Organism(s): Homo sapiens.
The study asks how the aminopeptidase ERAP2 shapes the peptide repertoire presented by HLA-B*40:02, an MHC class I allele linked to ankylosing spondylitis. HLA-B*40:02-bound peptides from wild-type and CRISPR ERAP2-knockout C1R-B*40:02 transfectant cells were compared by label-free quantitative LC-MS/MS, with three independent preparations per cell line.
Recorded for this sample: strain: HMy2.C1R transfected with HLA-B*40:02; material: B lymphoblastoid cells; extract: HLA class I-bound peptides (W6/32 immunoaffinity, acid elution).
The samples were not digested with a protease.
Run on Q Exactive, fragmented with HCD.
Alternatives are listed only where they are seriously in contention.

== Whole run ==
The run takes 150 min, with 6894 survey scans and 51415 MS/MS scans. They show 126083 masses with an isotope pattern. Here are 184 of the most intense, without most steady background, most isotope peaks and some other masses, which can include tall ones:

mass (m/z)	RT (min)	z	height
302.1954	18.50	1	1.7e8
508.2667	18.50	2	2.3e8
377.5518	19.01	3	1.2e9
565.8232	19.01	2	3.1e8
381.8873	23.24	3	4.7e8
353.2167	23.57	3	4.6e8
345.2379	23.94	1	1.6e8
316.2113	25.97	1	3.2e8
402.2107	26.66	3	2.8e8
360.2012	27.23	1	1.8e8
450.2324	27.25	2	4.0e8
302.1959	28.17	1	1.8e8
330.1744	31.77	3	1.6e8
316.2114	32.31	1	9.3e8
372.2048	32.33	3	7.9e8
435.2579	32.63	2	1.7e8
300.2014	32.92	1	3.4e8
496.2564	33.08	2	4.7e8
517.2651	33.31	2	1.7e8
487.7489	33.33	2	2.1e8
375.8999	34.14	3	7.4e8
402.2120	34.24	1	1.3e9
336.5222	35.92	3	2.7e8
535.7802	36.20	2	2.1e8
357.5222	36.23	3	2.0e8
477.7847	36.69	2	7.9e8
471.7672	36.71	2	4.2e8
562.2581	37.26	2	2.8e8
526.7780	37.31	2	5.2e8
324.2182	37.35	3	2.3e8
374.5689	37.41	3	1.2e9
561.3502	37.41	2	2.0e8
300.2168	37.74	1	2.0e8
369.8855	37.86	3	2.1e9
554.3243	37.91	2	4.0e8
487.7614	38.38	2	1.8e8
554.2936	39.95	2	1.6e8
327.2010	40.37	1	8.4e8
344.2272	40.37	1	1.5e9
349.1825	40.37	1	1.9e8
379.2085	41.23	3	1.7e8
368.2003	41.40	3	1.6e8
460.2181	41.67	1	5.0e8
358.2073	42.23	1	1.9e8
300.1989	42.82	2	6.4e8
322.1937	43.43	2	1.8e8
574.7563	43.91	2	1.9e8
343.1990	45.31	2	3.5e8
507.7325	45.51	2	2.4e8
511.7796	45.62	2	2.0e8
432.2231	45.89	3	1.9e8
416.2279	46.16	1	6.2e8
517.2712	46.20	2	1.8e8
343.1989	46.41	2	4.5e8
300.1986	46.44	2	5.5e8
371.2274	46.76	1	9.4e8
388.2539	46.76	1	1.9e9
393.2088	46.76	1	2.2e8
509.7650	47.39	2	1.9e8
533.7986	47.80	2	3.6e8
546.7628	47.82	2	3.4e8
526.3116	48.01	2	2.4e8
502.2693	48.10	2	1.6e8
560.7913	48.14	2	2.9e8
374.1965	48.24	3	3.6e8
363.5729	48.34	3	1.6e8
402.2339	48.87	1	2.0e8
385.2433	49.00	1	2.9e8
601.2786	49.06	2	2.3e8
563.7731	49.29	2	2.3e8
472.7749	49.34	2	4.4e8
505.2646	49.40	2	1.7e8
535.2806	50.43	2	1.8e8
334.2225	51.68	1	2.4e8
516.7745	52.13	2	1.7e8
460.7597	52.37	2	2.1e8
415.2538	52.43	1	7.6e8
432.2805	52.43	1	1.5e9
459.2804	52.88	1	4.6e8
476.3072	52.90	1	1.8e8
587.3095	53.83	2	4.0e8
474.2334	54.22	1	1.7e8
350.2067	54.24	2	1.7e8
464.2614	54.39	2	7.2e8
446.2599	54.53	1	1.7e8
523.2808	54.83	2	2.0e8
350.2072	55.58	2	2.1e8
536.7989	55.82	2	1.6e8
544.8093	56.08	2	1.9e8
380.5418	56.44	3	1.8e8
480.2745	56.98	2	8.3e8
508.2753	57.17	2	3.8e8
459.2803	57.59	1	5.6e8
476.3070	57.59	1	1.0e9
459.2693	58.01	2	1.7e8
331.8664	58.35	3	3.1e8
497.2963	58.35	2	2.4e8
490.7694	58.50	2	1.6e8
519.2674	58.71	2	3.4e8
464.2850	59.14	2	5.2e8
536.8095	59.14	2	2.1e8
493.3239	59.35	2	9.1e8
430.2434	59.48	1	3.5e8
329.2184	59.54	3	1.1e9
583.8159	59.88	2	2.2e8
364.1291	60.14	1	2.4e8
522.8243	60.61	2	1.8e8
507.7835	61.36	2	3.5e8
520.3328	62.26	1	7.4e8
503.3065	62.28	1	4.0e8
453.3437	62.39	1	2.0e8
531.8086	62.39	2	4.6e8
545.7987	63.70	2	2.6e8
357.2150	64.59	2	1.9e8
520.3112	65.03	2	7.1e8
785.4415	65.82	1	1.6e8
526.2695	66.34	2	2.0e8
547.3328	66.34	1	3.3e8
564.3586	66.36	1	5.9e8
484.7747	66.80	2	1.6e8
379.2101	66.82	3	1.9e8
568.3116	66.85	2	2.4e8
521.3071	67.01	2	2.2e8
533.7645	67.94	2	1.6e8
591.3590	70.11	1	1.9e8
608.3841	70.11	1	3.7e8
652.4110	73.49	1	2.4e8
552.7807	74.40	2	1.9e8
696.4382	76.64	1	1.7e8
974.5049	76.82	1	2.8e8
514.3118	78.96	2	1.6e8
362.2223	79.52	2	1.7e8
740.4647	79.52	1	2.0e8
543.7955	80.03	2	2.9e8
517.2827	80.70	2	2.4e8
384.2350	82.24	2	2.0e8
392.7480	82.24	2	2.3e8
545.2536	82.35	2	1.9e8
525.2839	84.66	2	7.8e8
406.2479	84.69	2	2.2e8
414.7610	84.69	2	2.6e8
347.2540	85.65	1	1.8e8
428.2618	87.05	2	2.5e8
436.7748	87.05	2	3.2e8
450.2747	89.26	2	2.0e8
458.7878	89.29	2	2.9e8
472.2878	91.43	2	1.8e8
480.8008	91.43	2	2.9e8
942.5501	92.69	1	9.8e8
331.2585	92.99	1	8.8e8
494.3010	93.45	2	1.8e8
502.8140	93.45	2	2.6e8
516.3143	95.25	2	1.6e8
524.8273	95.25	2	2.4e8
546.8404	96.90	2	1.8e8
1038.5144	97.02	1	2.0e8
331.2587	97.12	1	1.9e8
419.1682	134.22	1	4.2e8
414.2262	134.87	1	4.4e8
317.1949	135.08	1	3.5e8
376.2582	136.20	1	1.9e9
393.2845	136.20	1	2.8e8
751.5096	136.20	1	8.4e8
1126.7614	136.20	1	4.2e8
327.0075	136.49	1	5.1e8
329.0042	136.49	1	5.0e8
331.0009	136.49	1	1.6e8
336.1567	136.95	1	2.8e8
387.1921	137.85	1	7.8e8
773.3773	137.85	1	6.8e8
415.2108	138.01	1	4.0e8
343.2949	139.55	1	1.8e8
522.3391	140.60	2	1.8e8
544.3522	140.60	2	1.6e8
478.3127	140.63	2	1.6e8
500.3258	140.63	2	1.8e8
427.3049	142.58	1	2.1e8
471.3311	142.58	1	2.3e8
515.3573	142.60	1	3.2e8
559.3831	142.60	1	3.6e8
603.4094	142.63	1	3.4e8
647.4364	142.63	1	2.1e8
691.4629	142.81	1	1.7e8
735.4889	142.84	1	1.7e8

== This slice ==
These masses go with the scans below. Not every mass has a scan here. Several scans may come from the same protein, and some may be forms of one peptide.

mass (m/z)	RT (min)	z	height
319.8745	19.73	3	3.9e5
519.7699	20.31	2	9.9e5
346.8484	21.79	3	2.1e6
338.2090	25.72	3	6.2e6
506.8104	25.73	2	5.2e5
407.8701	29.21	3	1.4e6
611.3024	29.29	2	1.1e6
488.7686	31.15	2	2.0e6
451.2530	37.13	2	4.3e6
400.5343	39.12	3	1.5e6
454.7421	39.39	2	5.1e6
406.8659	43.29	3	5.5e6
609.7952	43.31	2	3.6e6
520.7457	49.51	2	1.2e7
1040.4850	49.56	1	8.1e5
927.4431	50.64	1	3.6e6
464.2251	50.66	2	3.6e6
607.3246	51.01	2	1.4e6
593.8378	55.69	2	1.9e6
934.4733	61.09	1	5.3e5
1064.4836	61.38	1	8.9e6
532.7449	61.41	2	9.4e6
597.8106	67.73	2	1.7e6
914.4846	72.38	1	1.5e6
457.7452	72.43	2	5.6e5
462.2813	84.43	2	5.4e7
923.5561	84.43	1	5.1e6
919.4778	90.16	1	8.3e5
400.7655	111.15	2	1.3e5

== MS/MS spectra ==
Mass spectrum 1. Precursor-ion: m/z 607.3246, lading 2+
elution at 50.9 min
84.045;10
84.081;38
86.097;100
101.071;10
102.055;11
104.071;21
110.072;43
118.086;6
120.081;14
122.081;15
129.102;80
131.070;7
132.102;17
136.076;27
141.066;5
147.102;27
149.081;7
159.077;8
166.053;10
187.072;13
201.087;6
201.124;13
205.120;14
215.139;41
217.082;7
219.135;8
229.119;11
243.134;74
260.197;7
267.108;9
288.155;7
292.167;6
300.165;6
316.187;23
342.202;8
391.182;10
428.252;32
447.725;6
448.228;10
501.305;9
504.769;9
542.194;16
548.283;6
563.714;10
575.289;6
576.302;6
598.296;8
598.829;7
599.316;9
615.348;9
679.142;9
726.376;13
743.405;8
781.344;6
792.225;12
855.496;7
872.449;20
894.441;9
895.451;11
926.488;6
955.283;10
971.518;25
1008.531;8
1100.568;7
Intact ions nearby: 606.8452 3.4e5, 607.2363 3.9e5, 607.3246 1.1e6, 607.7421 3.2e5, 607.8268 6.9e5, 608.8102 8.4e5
Best match: IEVEQNGKPSL
Confidence: 99%
Close rivals: n/a
Identified fragments: 86.097 = imm. L/I, 243.134 = b(2), 215.139 = a(2), 84.081 = imm. K-17, 971.518 = y(9), 316.187 = y(3), 872.449 = y(8), 132.102 = y(1), 726.376 = y(7)-17, 201.124 = y(2)-18, 102.055 = imm. E, 101.071 = imm. Q, 84.045 = imm. E-18, 615.348 = y(6), 501.305 = y(5), 342.202 = b(3), 743.405 = y(7), 219.135 = y(2), 1100.568 = y(10), 300.165 = internal NGK

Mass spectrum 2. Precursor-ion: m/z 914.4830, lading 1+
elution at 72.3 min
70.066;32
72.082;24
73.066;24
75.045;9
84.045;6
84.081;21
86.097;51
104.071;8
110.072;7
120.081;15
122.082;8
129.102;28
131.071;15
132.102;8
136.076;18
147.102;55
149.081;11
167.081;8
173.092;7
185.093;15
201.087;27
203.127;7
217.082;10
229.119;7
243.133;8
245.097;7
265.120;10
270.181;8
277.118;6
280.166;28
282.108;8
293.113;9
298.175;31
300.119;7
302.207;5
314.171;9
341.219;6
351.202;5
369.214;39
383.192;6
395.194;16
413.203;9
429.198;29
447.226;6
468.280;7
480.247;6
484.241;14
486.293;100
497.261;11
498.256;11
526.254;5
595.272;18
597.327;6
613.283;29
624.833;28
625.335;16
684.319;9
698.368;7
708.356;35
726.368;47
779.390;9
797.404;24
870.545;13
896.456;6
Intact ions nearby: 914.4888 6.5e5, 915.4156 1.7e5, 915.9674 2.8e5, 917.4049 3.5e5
Best match: AELDPSIAV
Confidence: 99%
Close rivals: n/a
Identified fragments: 486.293 = y(5), 86.097 = imm. L/I, 726.368 = b(7), 369.214 = internal PSIA, 708.356 = b(7)-18, 70.066 = imm. P, 298.175 = internal PSI, 429.198 = b(4), 613.283 = b(6), 280.166 = internal PSI-18, 201.087 = b(2), 72.082 = imm. V, 797.404 = b(8), 595.272 = b(6)-18, 185.093 = internal PS, 498.256 = a(5), 314.171 = b(3), 413.203 = internal LDPS, 779.390 = b(8)-18, 282.108 = internal DPS-18, 243.133 = internal EL, 167.081 = internal PS-18, 468.280 = y(5)-18, 229.119 = internal LD, 173.092 = a(2), 698.368 = a(7), 300.119 = internal DPS, 84.045 = imm. E-18, 302.207 = y(3), 526.254 = b(5)

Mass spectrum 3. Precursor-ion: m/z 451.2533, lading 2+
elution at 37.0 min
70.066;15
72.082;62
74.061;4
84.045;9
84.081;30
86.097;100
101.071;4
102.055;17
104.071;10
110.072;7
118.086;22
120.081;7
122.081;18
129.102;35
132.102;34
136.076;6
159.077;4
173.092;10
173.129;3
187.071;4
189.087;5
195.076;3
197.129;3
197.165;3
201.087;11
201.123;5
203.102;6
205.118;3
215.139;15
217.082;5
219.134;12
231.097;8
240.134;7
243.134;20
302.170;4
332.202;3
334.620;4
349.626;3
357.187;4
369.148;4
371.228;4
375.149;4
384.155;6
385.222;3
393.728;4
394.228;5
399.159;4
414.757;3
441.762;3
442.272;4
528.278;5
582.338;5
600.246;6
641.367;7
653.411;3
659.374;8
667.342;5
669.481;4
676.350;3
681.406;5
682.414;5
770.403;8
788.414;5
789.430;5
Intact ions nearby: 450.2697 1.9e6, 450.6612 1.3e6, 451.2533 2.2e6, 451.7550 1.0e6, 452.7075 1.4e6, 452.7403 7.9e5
Best match: LERELEI
Confidence: 65%
Close rivals: LEKAQAEL (5%)
Identified fragments, assuming the first: 86.097 = imm. L/I, 132.102 = y(1), 243.134 = b(2), 102.055 = imm. E, 215.139 = a(2), 84.045 = imm. E-18, 659.374 = y(5), 770.403 = b(6), 641.367 = b(5), 528.278 = b(4), 788.414 = y(6)

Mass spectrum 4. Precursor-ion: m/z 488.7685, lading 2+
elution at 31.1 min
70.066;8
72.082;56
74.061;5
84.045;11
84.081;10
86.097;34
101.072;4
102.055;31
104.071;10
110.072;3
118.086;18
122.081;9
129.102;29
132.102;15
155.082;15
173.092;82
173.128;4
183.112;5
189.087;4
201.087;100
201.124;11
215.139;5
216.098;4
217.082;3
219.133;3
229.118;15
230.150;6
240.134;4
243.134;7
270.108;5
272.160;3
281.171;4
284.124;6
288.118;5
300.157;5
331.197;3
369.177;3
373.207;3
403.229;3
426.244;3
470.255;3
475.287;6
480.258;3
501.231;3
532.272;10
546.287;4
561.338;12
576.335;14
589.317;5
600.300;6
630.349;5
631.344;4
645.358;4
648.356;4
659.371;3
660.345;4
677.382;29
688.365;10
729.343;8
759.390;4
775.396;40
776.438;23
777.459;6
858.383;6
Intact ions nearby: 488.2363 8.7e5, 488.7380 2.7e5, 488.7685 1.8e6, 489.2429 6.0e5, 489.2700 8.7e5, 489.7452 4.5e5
Best match: AEVTTKSQI
Confidence: 99%
Close rivals: n/a
Identified fragments: 201.087 = b(2), 173.092 = a(2), 72.082 = imm. V, 86.097 = imm. L/I, 102.055 = imm. E, 677.382 = y(6), 132.102 = y(1), 229.118 = internal EV, 576.335 = y(5), 201.124 = internal VT, 84.045 = imm. E-18, 84.081 = imm. K-17, 243.134 = y(2)-17, 230.150 = internal TK, 475.287 = y(4), 300.157 = b(3), 630.349 = b(6), 183.112 = internal VT-18, 74.061 = imm. T, 101.072 = imm. Q, 216.098 = internal SQ, 173.128 = internal VT-28, 272.160 = a(3), 331.197 = internal TTK, 659.371 = y(6)-18, 480.258 = precursor-17^2

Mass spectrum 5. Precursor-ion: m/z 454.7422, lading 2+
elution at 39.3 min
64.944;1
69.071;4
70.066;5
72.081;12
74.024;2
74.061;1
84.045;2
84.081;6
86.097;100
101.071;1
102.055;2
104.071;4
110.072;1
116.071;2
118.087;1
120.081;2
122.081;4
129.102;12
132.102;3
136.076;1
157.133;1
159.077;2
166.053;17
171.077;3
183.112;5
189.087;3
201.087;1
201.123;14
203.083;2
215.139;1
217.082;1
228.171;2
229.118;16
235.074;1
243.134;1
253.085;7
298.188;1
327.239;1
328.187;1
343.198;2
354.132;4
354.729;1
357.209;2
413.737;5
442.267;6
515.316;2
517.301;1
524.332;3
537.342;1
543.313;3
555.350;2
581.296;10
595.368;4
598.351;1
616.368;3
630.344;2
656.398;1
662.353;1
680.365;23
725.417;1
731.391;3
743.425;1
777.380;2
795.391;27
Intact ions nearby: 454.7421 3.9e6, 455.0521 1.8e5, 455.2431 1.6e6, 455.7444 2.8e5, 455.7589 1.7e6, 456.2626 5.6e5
Best match: IDVKVTSM(+15.99)
Confidence: 99%
Close rivals: n/a
Identified fragments: 86.097 = imm. L/I, 795.391 = y(7), 680.365 = y(6), 166.053 = y(1), 229.118 = b(2), 201.123 = a(2), 72.081 = imm. V, 581.296 = y(5), 253.085 = y(2), 442.267 = internal DVKV, 84.081 = imm. K-17, 354.132 = y(3), 731.391 = y(7)-64, 616.368 = y(6)-64, 189.087 = y(2)-64, 228.171 = internal VK, 102.055 = y(1)-64, 555.350 = b(5), 343.198 = internal DVK, 777.380 = y(7)-18, 662.353 = y(6)-18, 74.061 = imm. T, 743.425 = b(7), 725.417 = b(7)-18, 327.239 = internal VKV, 517.301 = y(5)-64, 235.074 = y(2)-18, 656.398 = b(6), 328.187 = b(3), 537.342 = b(5)-18

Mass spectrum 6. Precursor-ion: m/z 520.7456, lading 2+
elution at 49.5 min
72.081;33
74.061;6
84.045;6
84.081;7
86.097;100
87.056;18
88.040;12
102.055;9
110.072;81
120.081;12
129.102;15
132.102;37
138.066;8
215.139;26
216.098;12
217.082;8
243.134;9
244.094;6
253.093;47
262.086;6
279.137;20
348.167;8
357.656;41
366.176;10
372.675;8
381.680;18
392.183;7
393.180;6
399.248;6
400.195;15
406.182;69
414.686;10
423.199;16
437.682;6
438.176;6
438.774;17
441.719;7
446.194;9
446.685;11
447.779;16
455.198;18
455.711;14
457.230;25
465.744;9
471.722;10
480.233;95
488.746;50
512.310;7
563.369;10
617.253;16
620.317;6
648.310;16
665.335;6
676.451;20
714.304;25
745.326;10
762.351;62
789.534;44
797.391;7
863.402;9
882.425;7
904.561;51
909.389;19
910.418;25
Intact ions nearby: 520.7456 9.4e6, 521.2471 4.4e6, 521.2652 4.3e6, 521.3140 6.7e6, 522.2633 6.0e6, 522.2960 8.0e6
Best match: NERFTNM(+15.99)L
Confidence: 99%
Close rivals: n/a
Identified fragments: 86.097 = imm. L/I, 762.351 = b(6), 488.746 = precursor-64^2, 132.102 = y(1), 215.139 = y(2)-64, 279.137 = y(2), 909.389 = b(7), 87.056 = a(1), 455.198 = b(7)^2, 381.680 = b(6)^2, 648.310 = b(5), 400.195 = b(3), 120.081 = imm. F, 216.098 = a(2), 446.685 = b(7)-17^2, 745.326 = b(6)-17, 446.194 = b(7)-18^2, 102.055 = imm. E, 372.675 = b(6)-18^2, 797.391 = y(6), 74.061 = imm. T, 84.045 = imm. E-18, 620.317 = a(5), 244.094 = b(2), 393.180 = y(3)
Probable second peptide in the scan: HDILIRKF/2 at m/z 521.31, with 253.093 = b(2), 366.176 = b(3), 563.369 = y(4), 676.451 = y(5), 789.534 = y(6), 904.561 = y(7)

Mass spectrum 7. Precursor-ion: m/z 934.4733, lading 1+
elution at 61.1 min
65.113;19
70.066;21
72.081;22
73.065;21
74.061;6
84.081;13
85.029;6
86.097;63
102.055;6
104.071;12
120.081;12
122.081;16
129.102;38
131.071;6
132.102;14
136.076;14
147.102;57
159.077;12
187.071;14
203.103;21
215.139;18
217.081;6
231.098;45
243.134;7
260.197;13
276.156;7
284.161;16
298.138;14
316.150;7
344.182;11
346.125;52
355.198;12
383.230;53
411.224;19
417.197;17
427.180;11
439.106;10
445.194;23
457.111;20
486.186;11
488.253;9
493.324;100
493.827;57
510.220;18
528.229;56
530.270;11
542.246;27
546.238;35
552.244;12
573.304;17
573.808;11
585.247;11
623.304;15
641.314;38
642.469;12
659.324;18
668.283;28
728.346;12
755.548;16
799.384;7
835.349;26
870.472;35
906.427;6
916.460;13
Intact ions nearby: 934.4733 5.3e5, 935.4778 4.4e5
Best match: TEDVTISAV
Confidence: 99%
Close rivals: n/a
Identified fragments: 86.097 = imm. L/I, 528.229 = b(5)-18, 346.125 = b(3), 231.098 = b(2), 641.314 = b(6)-18, 546.238 = b(5), 445.194 = b(4), 72.081 = imm. V, 203.103 = a(2), 659.324 = b(6), 417.197 = a(4), 298.138 = internal DVT-18, 916.460 = precursor-18, 728.346 = b(7)-18, 427.180 = b(4)-18, 276.156 = y(3), 799.384 = b(8)-18, 316.150 = internal DVT, 74.061 = a(1), 102.055 = imm. E

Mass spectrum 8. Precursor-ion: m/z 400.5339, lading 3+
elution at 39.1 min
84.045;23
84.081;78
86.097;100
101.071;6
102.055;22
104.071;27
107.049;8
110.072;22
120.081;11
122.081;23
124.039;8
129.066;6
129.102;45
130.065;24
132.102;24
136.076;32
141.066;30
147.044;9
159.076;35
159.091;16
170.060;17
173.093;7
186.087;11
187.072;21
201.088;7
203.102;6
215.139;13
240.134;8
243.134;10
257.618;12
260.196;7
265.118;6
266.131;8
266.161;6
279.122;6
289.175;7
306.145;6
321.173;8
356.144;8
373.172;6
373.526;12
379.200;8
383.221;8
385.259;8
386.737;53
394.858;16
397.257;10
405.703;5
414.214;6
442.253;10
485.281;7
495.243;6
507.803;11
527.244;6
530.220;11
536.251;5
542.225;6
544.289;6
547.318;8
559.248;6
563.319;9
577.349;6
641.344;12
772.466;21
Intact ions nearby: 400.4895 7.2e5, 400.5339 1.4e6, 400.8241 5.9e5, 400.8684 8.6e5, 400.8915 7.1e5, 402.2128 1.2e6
Best match: KEDWPM(+15.99)HKL
Confidence: 99%
Close rivals: n/a
Identified fragments: 86.097 = imm. L/I, 84.081 = imm. K-17, 132.102 = y(1), 84.045 = imm. E-18, 110.072 = imm. H, 102.055 = imm. E, 394.858 = precursor-17^3, 159.091 = imm. W, 641.344 = y(5), 397.257 = y(3), 321.173 = y(5)^2, 356.144 = b(3)-17, 379.200 = precursor-64^3, 240.134 = b(2)-18, 289.175 = y(5)-64^2, 260.196 = y(2), 577.349 = y(5)-64, 414.214 = y(6)^2, 373.172 = b(3), 527.244 = y(8)-18^2, 544.289 = y(4), 559.248 = b(4), 542.225 = b(4)-17, 405.703 = y(6)-17^2, 536.251 = y(8)^2

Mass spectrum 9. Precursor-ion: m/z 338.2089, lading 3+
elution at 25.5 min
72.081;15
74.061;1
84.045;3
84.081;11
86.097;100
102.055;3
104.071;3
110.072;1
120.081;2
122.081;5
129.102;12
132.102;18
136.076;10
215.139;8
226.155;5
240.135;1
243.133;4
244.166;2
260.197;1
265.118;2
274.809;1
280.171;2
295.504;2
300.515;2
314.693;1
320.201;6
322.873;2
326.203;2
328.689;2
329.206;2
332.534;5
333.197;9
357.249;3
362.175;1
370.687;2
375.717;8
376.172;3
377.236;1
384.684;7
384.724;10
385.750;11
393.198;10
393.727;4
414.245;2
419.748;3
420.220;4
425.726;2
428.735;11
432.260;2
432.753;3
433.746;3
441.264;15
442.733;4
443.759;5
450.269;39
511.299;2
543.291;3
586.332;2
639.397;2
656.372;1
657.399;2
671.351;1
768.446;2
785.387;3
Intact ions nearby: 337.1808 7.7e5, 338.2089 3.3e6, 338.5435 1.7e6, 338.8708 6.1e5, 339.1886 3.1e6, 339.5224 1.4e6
Best match: LEKREPKL
Confidence: 98%
Close rivals: n/a
Identified fragments: 86.097 = imm. L/I, 450.269 = y(7)^2, 132.102 = y(1), 441.264 = b(7)^2, 84.081 = imm. K-17, 385.750 = y(6)^2, 215.139 = a(2), 332.534 = precursor-17^3, 226.155 = internal PK, 243.133 = b(2), 543.291 = internal EKRE, 357.249 = y(3), 432.753 = b(7)-17^2, 84.045 = imm. E-18, 102.055 = imm. E, 300.515 = y(7)^3, 511.299 = internal KREP, 432.260 = b(7)-18^2, 414.245 = internal EKR, 328.689 = b(5)^2, 656.372 = b(5), 260.197 = y(2), 377.236 = y(6)-17^2

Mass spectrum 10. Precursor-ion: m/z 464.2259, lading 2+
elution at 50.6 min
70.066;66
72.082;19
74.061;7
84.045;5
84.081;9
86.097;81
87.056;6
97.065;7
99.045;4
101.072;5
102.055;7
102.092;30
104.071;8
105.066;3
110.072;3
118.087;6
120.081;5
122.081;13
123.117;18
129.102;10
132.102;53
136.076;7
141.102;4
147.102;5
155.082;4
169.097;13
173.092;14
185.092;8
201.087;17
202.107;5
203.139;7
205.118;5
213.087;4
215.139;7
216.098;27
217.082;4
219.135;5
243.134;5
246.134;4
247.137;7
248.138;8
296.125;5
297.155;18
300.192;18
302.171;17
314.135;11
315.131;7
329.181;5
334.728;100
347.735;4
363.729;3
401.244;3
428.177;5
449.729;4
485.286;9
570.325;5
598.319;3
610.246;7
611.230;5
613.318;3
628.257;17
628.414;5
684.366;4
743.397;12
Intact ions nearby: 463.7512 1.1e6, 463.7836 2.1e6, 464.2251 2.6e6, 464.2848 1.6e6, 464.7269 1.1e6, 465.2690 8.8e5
Best match: AENPDTPAL
Confidence: 99%
Close rivals: n/a
Identified fragments: 86.097 = imm. L/I, 70.066 = imm. P, 132.102 = y(1), 300.192 = y(3), 201.087 = b(2), 628.257 = b(6), 173.092 = a(2), 314.135 = internal PDT, 203.139 = y(2), 74.061 = imm. T, 315.131 = b(3), 102.055 = imm. E, 610.246 = b(6)-18, 87.056 = imm. N, 611.230 = b(6)-17, 428.177 = internal NPDT, 84.045 = imm. E-18, 296.125 = internal PDT-18, 401.244 = y(4), 613.318 = y(6)

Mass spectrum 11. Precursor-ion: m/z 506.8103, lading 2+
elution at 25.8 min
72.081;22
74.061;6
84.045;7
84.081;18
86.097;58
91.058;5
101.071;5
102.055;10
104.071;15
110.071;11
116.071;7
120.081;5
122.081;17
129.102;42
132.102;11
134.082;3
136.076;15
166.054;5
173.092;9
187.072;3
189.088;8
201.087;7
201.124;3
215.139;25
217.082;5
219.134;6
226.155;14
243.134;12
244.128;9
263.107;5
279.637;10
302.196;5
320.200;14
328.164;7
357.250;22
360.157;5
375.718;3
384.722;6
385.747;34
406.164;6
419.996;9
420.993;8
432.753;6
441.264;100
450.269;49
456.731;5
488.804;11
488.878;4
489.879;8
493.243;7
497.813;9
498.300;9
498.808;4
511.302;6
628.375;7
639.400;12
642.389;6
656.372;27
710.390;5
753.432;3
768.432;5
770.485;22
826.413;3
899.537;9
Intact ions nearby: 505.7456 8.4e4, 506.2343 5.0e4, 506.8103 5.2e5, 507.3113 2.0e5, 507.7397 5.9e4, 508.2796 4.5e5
Same neutral mass as scan 9, at another charge and at about the same time. Shared peaks include scan 9's b(2), b(5), b(7)^2, y(1), y(3), y(6)^2 and y(7)^2.
Best match: LEKREPKL
Confidence: 85%
Close rivals: LEKREPLK (10%)
Identified fragments, assuming the first: 441.264 = b(7)^2, 86.097 = imm. L/I, 450.269 = y(7)^2, 385.747 = y(6)^2, 656.372 = b(5), 215.139 = a(2), 770.485 = y(6), 357.250 = y(3), 84.081 = imm. K-17, 226.155 = internal PK, 243.134 = b(2), 132.102 = y(1), 102.055 = imm. E, 899.537 = y(7), 498.300 = precursor-17^2, 84.045 = imm. E-18, 628.375 = a(5), 432.753 = b(7)-17^2, 642.389 = y(5), 511.302 = internal KREP, 753.432 = b(6)

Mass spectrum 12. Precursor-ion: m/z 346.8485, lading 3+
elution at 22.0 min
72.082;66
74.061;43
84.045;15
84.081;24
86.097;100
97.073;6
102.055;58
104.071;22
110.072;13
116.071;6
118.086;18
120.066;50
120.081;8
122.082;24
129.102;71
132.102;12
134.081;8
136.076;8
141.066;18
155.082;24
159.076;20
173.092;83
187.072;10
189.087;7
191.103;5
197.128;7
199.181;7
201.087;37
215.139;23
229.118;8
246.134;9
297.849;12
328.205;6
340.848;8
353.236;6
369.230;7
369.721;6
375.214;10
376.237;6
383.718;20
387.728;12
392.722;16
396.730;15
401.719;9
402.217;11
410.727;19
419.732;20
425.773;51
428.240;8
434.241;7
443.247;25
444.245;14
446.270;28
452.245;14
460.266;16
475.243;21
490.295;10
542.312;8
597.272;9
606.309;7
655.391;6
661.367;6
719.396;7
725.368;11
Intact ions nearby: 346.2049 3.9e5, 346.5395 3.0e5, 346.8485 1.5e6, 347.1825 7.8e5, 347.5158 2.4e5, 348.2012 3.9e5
Best match: AEIKKM(+15.99)MAT
Confidence: 50%
Close rivals: AEIKKMM(+15.99)AT (50%)
Identified fragments, assuming the first: 86.097 = imm. L/I, 173.092 = a(2), 102.055 = y(1)-18, 120.066 = y(1), 74.061 = imm. T, 201.087 = b(2), 84.081 = imm. K-17, 475.243 = y(8)-18^2, 419.732 = y(7)^2, 410.727 = y(7)-18^2, 84.045 = imm. E-18, 387.728 = y(7)-64^2, 725.368 = y(6), 597.272 = y(5), 340.848 = precursor-18^3, 661.367 = y(6)-64, 191.103 = y(2)

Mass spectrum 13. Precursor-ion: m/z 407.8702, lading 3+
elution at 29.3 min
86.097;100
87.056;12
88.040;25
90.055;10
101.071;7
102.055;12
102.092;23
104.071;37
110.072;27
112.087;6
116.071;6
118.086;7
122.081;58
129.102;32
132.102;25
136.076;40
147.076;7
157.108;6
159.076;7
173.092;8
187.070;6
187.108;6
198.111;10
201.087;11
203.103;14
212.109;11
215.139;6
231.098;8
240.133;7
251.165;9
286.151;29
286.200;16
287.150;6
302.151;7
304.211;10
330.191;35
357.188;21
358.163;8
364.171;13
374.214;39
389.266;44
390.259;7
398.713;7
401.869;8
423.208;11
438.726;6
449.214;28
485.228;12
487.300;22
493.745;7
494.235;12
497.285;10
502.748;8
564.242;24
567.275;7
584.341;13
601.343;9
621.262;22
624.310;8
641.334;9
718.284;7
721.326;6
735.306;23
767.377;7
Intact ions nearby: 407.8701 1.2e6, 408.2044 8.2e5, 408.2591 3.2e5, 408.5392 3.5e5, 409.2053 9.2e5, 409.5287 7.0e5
Best match: REYDGNIRQA
Confidence: 99%
Close rivals: n/a
Identified fragments: 86.097 = imm. L/I, 136.076 = imm. Y, 374.214 = y(3), 286.151 = b(2), 449.214 = b(3), 88.040 = imm. D, 564.242 = b(4), 735.306 = b(6), 621.262 = b(5), 487.300 = y(4), 357.188 = y(3)-17, 494.235 = b(8)-17^2, 102.055 = imm. E, 87.056 = imm. N, 201.087 = y(2)-17, 90.055 = y(1), 641.334 = y(6)-17, 601.343 = y(5), 401.869 = precursor-18^3, 502.748 = b(8)^2, 493.745 = b(8)-18^2, 101.071 = imm. Q, 718.284 = b(6)-17, 112.087 = imm. R-17

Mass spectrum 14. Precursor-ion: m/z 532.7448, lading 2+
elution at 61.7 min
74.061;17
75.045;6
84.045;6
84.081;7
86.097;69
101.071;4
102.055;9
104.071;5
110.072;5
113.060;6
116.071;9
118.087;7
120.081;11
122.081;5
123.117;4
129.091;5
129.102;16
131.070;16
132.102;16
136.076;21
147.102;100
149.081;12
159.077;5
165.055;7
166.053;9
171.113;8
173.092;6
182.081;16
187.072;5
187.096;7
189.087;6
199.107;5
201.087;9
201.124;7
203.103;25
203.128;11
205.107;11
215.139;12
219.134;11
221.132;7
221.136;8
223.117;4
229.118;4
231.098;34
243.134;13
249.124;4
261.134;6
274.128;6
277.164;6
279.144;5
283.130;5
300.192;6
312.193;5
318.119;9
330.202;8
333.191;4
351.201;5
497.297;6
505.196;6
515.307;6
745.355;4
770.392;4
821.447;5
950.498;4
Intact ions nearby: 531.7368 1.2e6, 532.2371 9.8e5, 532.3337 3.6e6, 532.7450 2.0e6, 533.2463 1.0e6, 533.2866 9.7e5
Best match: TEIEDM(+15.99)PTL
Confidence: 90%
Close rivals: n/a
Identified fragments: 86.097 = imm. L/I, 231.098 = b(2), 203.103 = a(2), 74.061 = a(1), 132.102 = y(1), 215.139 = y(2)-18, 102.055 = imm. E, 330.202 = y(3), 84.045 = imm. E-18, 505.196 = internal IEDM(+15.99), 312.193 = y(3)-18, 770.392 = y(7)-64

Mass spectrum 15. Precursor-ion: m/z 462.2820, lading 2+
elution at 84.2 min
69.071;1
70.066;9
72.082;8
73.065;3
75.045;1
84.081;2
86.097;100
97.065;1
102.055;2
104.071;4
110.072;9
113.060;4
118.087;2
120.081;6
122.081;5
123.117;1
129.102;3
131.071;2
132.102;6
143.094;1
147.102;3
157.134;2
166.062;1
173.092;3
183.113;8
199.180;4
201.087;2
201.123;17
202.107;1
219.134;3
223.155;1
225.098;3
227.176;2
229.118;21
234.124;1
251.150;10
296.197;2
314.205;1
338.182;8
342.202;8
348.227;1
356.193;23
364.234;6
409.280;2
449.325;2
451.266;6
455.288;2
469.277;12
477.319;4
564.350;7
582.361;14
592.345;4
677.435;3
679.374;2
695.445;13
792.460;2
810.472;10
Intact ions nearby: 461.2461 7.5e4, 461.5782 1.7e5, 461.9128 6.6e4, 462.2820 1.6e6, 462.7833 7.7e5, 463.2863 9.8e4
Best match: LDIIIHSL
Confidence: 99%
Close rivals: n/a
Identified fragments: 86.097 = imm. L/I, 356.193 = y(3), 229.118 = b(2), 201.123 = a(2), 582.361 = y(5), 695.445 = y(6), 469.277 = y(4), 251.150 = internal IH, 810.472 = y(7), 110.072 = imm. H, 338.182 = y(3)-18, 342.202 = b(3), 564.350 = y(5)-18, 451.266 = y(4)-18, 132.102 = y(1), 364.234 = internal IIH, 477.319 = internal IIIH, 199.180 = internal II-28, 225.098 = internal HS, 677.435 = y(6)-18, 219.134 = y(2), 227.176 = internal II, 792.460 = b(7), 455.288 = b(4), 348.227 = y(6)^2, 223.155 = internal IH-28, 314.205 = a(3)

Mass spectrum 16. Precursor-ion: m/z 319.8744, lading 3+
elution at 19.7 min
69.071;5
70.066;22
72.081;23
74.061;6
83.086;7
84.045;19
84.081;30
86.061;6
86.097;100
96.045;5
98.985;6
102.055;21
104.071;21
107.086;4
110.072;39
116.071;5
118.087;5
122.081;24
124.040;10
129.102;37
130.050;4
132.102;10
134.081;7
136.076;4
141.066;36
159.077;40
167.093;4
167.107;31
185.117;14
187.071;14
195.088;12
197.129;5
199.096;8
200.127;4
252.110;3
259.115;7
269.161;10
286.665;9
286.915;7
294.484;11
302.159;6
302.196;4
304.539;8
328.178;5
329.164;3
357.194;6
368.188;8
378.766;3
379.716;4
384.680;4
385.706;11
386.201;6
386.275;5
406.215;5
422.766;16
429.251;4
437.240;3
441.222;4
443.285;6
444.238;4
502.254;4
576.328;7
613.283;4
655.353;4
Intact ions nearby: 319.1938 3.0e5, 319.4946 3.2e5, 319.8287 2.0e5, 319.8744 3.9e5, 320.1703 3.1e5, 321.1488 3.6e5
Best match: GEKALKKAI
Confidence: 65%
Close rivals: n/a
Identified fragments: 86.097 = imm. L/I, 159.077 = a(2), 84.081 = imm. K-17, 102.055 = imm. E, 84.045 = imm. E-18, 187.071 = b(2), 132.102 = y(1), 368.188 = b(4)-18, 386.201 = b(4), 386.275 = y(7)^2

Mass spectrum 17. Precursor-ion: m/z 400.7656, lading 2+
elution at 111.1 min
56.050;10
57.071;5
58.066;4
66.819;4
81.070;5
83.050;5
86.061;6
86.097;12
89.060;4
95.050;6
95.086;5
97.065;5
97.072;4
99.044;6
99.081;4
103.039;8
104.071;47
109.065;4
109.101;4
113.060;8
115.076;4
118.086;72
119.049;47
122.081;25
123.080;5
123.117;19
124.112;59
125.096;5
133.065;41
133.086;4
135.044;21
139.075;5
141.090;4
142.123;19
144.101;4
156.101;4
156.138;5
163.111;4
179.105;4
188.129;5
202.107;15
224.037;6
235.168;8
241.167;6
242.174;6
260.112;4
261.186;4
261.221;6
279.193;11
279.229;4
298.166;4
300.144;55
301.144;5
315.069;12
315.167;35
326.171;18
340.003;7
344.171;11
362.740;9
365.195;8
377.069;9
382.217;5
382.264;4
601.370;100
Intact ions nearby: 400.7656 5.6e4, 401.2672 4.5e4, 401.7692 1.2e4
Best match: not identified

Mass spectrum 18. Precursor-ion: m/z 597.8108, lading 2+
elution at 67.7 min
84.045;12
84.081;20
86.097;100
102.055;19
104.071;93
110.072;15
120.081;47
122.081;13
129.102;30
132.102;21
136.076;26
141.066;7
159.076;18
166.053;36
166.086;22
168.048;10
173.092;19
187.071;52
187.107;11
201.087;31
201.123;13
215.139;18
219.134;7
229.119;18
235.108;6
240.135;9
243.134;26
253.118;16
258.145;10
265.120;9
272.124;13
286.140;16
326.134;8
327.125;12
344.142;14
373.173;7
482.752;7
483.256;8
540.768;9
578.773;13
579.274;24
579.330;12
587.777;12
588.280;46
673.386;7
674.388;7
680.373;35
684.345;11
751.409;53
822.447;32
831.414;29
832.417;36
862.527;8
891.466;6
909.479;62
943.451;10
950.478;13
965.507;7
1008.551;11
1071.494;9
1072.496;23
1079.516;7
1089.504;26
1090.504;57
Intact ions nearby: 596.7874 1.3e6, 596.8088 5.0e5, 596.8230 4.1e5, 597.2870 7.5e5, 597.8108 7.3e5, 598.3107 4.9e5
Best match: GEVSAATGRFSL
Confidence: 99%
Close rivals: n/a
Identified fragments: 86.097 = imm. L/I, 909.479 = y(9), 751.409 = y(7), 187.071 = b(2), 120.081 = imm. F, 680.373 = y(6), 822.447 = y(8), 132.102 = y(1), 102.055 = imm. E, 159.076 = a(2), 286.140 = b(3), 201.123 = y(2)-18, 579.330 = y(5), 84.045 = imm. E-18, 1008.551 = y(10), 258.145 = a(3), 219.134 = y(2), 373.173 = b(4), 891.466 = y(9)-18

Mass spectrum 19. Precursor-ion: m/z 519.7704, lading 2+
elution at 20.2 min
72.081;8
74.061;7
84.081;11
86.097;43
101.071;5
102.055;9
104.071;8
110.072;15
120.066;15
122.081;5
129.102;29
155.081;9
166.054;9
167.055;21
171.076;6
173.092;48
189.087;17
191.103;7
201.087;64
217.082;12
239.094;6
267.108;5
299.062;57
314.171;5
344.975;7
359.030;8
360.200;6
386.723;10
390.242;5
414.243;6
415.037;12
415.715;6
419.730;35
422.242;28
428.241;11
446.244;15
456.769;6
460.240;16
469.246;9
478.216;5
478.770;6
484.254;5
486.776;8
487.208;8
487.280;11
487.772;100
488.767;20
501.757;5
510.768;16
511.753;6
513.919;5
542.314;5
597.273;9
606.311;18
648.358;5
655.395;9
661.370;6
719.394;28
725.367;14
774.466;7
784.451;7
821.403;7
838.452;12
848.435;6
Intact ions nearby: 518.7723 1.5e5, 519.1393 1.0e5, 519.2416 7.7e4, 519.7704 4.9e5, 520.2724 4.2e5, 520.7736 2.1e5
Best match: AEIKKMM(+15.99)AT
Confidence: 50%
Close rivals: AEIKKM(+15.99)MAT (50%)
Identified fragments, assuming the first: 487.772 = precursor-64^2, 201.087 = b(2), 173.092 = a(2), 86.097 = imm. L/I, 419.730 = y(7)^2, 460.240 = b(8)^2, 510.768 = precursor-18^2, 120.066 = y(1), 725.367 = y(6), 838.452 = y(7), 84.081 = imm. K-17, 102.055 = y(1)-18, 597.273 = y(5), 191.103 = y(2), 74.061 = imm. T, 415.715 = b(7)-18^2, 661.370 = y(6)-64, 848.435 = b(7), 484.254 = y(8)^2, 314.171 = b(3), 478.216 = internal KMM(+15.99)A

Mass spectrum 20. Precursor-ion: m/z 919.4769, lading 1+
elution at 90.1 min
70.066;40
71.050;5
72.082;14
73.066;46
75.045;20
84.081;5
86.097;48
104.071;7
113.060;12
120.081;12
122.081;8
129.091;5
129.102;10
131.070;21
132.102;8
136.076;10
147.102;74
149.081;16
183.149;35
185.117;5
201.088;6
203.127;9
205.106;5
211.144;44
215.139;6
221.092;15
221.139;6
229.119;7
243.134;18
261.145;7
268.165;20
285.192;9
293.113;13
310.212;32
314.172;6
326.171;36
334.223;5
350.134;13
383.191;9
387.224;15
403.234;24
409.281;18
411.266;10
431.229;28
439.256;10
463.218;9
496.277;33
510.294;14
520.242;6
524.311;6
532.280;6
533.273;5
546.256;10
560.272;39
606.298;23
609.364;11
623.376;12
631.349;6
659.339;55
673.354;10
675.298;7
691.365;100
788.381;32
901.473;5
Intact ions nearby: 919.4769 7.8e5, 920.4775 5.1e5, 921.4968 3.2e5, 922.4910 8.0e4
Best match: LDPLGYEI
Confidence: 99%
Close rivals: n/a
Identified fragments: 691.365 = y(6), 659.339 = b(6), 86.097 = imm. L/I, 70.066 = imm. P, 560.272 = internal PLGYE, 326.171 = b(3), 496.277 = b(5), 788.381 = b(7), 431.229 = internal PLGY, 268.165 = internal PLG, 243.134 = y(2)-18, 350.134 = internal GYE, 136.076 = imm. Y, 673.354 = y(6)-18, 439.256 = b(4), 383.191 = internal DPLG, 463.218 = y(4)-18, 132.102 = y(1), 229.119 = b(2), 261.145 = y(2), 631.349 = a(6), 901.473 = precursor-18

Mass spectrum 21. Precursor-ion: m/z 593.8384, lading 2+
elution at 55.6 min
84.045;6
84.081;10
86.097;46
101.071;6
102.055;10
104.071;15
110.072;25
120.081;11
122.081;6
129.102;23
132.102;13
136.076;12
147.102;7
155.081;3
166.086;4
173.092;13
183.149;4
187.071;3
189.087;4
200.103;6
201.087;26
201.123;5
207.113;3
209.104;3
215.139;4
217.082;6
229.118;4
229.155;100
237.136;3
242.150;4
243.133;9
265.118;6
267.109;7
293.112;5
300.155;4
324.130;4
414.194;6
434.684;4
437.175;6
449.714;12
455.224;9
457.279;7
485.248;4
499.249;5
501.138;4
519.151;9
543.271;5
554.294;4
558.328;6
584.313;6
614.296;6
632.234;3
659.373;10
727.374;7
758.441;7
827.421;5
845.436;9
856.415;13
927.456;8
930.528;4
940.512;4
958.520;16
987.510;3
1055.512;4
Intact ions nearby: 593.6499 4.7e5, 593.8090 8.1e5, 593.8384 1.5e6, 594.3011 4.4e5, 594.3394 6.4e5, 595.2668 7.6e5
Against scan 4, the neutral mass is about 210.14 Da heavier. The peaks in common include that scan's b(2), b(3) and y(1).
Best match: AEVTTKSQIPL
Confidence: 99%
Close rivals: n/a
Identified fragments: 229.155 = y(2), 86.097 = imm. L/I, 201.087 = b(2), 958.520 = b(9), 132.102 = y(1), 173.092 = a(2), 84.081 = imm. K-17, 102.055 = imm. E, 845.436 = b(8), 457.279 = internal KSQI, 84.045 = imm. E-18, 101.071 = imm. Q, 827.421 = b(8)-18, 940.512 = b(9)-18, 930.528 = a(9), 300.155 = b(3)

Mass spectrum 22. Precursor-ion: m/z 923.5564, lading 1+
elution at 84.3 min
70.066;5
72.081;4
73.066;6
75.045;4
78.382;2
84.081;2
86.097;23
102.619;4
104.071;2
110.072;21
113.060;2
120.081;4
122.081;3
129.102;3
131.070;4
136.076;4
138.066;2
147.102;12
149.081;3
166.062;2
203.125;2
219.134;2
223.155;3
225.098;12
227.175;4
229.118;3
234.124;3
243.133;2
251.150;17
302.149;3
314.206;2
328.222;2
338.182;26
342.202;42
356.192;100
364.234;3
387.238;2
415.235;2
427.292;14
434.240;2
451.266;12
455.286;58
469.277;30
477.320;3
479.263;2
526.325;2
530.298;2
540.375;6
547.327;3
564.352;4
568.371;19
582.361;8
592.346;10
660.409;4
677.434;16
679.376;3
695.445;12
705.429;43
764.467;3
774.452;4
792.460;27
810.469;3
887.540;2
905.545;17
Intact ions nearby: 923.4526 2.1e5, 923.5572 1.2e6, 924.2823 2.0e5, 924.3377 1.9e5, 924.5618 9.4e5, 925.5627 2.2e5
Same neutral mass as scan 15, at another charge and at about the same time. Shared peaks include scan 15's b(4), b(7), y(2), y(3), y(4), y(5), y(6) and y(7).
Best match: LDIIIHSL
Confidence: 99%
Close rivals: n/a
Identified fragments: 356.192 = y(3), 455.286 = b(4), 705.429 = b(6), 342.202 = b(3), 469.277 = y(4), 792.460 = b(7), 338.182 = y(3)-18, 86.097 = imm. L/I, 110.072 = imm. H, 568.371 = b(5), 251.150 = internal IH, 905.545 = precursor-18, 677.434 = y(6)-18, 427.292 = a(4), 695.445 = y(6), 225.098 = internal HS, 451.266 = y(4)-18, 582.361 = y(5), 540.375 = a(5), 774.452 = b(7)-18, 564.352 = y(5)-18, 227.175 = internal II, 364.234 = internal IIH, 223.155 = internal IH-28, 229.118 = b(2), 810.469 = y(7), 477.320 = internal IIIH, 764.467 = a(7), 314.206 = a(3), 219.134 = y(2)

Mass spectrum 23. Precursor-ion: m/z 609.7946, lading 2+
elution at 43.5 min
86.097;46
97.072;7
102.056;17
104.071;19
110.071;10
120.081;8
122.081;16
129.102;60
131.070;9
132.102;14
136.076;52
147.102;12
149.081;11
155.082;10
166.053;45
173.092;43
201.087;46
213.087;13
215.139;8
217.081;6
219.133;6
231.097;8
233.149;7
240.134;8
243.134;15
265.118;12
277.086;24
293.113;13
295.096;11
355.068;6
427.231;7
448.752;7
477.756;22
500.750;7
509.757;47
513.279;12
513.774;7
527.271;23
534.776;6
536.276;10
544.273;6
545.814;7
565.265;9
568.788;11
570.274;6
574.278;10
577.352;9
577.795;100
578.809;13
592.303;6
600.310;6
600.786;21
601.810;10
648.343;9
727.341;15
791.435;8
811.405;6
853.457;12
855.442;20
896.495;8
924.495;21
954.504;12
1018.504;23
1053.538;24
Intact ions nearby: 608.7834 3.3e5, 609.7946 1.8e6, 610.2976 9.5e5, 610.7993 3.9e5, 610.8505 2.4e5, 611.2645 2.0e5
Best match: AEYKRYLEM(+15.99)
Confidence: 99%
Close rivals: n/a
Identified fragments: 577.795 = precursor-64^2, 136.076 = imm. Y, 509.757 = y(7)^2, 86.097 = imm. L/I, 201.087 = b(2), 166.053 = y(1), 173.092 = a(2), 1053.538 = b(8), 277.086 = y(2)-18, 1018.504 = y(7), 527.271 = b(8)^2, 477.756 = y(7)-64^2, 924.495 = b(7), 600.786 = precursor-18^2, 855.442 = y(6), 102.056 = imm. E, 727.341 = y(5), 243.134 = internal LE, 293.113 = internal EY, 954.504 = y(7)-64, 265.118 = internal EY-28, 295.096 = y(2), 574.278 = y(8)^2, 648.343 = b(5), 565.265 = y(8)-18^2, 215.139 = internal LE-28, 231.097 = y(2)-64, 896.495 = a(7), 500.750 = y(7)-18^2, 811.405 = b(6)

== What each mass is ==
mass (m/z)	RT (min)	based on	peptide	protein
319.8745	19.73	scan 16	GEKALKKAI (uncertain)	SMYD2, if the peptide is right
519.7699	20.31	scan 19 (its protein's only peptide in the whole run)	AEIKKMM(+15.99)AT (site uncertain)	SDHB (rests on one peptide)
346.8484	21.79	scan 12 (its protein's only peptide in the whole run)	AEIKKM(+15.99)MAT (site uncertain)	SDHB (rests on one peptide)
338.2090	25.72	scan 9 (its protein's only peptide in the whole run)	LEKREPKL	RPF2 (rests on one peptide)
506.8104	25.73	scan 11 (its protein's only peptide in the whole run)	LEKREPKL	RPF2 (rests on one peptide)
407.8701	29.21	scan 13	REYDGNIRQA	BIRC6
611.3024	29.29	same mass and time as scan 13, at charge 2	REYDGNIRQA	BIRC6
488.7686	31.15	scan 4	AEVTTKSQI	XRCC5
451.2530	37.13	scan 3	LERELEI (uncertain)	-
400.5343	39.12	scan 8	KEDWPM(+15.99)HKL	SMYD2
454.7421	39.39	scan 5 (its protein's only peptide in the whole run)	IDVKVTSM(+15.99)	PLBD2 (rests on one peptide)
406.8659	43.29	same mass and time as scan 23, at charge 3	AEYKRYLEM(+15.99)	SF3A3
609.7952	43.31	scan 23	AEYKRYLEM(+15.99)	SF3A3
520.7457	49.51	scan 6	NERFTNM(+15.99)L	CHTOP
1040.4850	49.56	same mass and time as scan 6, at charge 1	NERFTNM(+15.99)L	CHTOP
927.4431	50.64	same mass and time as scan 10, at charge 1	AENPDTPAL	CCDC88C
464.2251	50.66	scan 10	AENPDTPAL	CCDC88C
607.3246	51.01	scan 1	IEVEQNGKPSL	BIRC6
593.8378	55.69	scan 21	AEVTTKSQIPL	XRCC5
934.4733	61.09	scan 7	TEDVTISAV	NUP107
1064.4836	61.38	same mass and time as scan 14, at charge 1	TEIEDM(+15.99)PTL	RNF168
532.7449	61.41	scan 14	TEIEDM(+15.99)PTL	RNF168
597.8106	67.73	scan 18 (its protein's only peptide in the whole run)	GEVSAATGRFSL	CYP7B1 (rests on one peptide)
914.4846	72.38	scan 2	AELDPSIAV	ATG4B
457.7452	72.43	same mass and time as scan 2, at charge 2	AELDPSIAV	ATG4B
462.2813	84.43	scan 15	LDIIIHSL	XRCC5
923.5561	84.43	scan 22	LDIIIHSL	XRCC5
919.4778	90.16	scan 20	LDPLGYEI	NUP107
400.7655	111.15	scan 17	unlabelled	-

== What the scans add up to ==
- Scans 1 and 13: 2 peptides of Dual E2 ubiquitin-conjugating enzyme/E3 ubiquitin-protein ligase BIRC6 (BIRC6, Q9NR09). These scans cover residues 1140-1150 and 4725-4734 of its 4857 residues.
- Scans 4, 15, 21 and 22: 3 peptides of X-ray repair cross-complementing protein 5 (XRCC5, P13010). These scans cover residues 147-154 and 520-530 of its 732 residues.
- Scans 7 and 20: 2 peptides of Nuclear pore complex protein Nup107 (NUP107, P57740). These scans cover residues 131-139 and 916-923 of its 925 residues.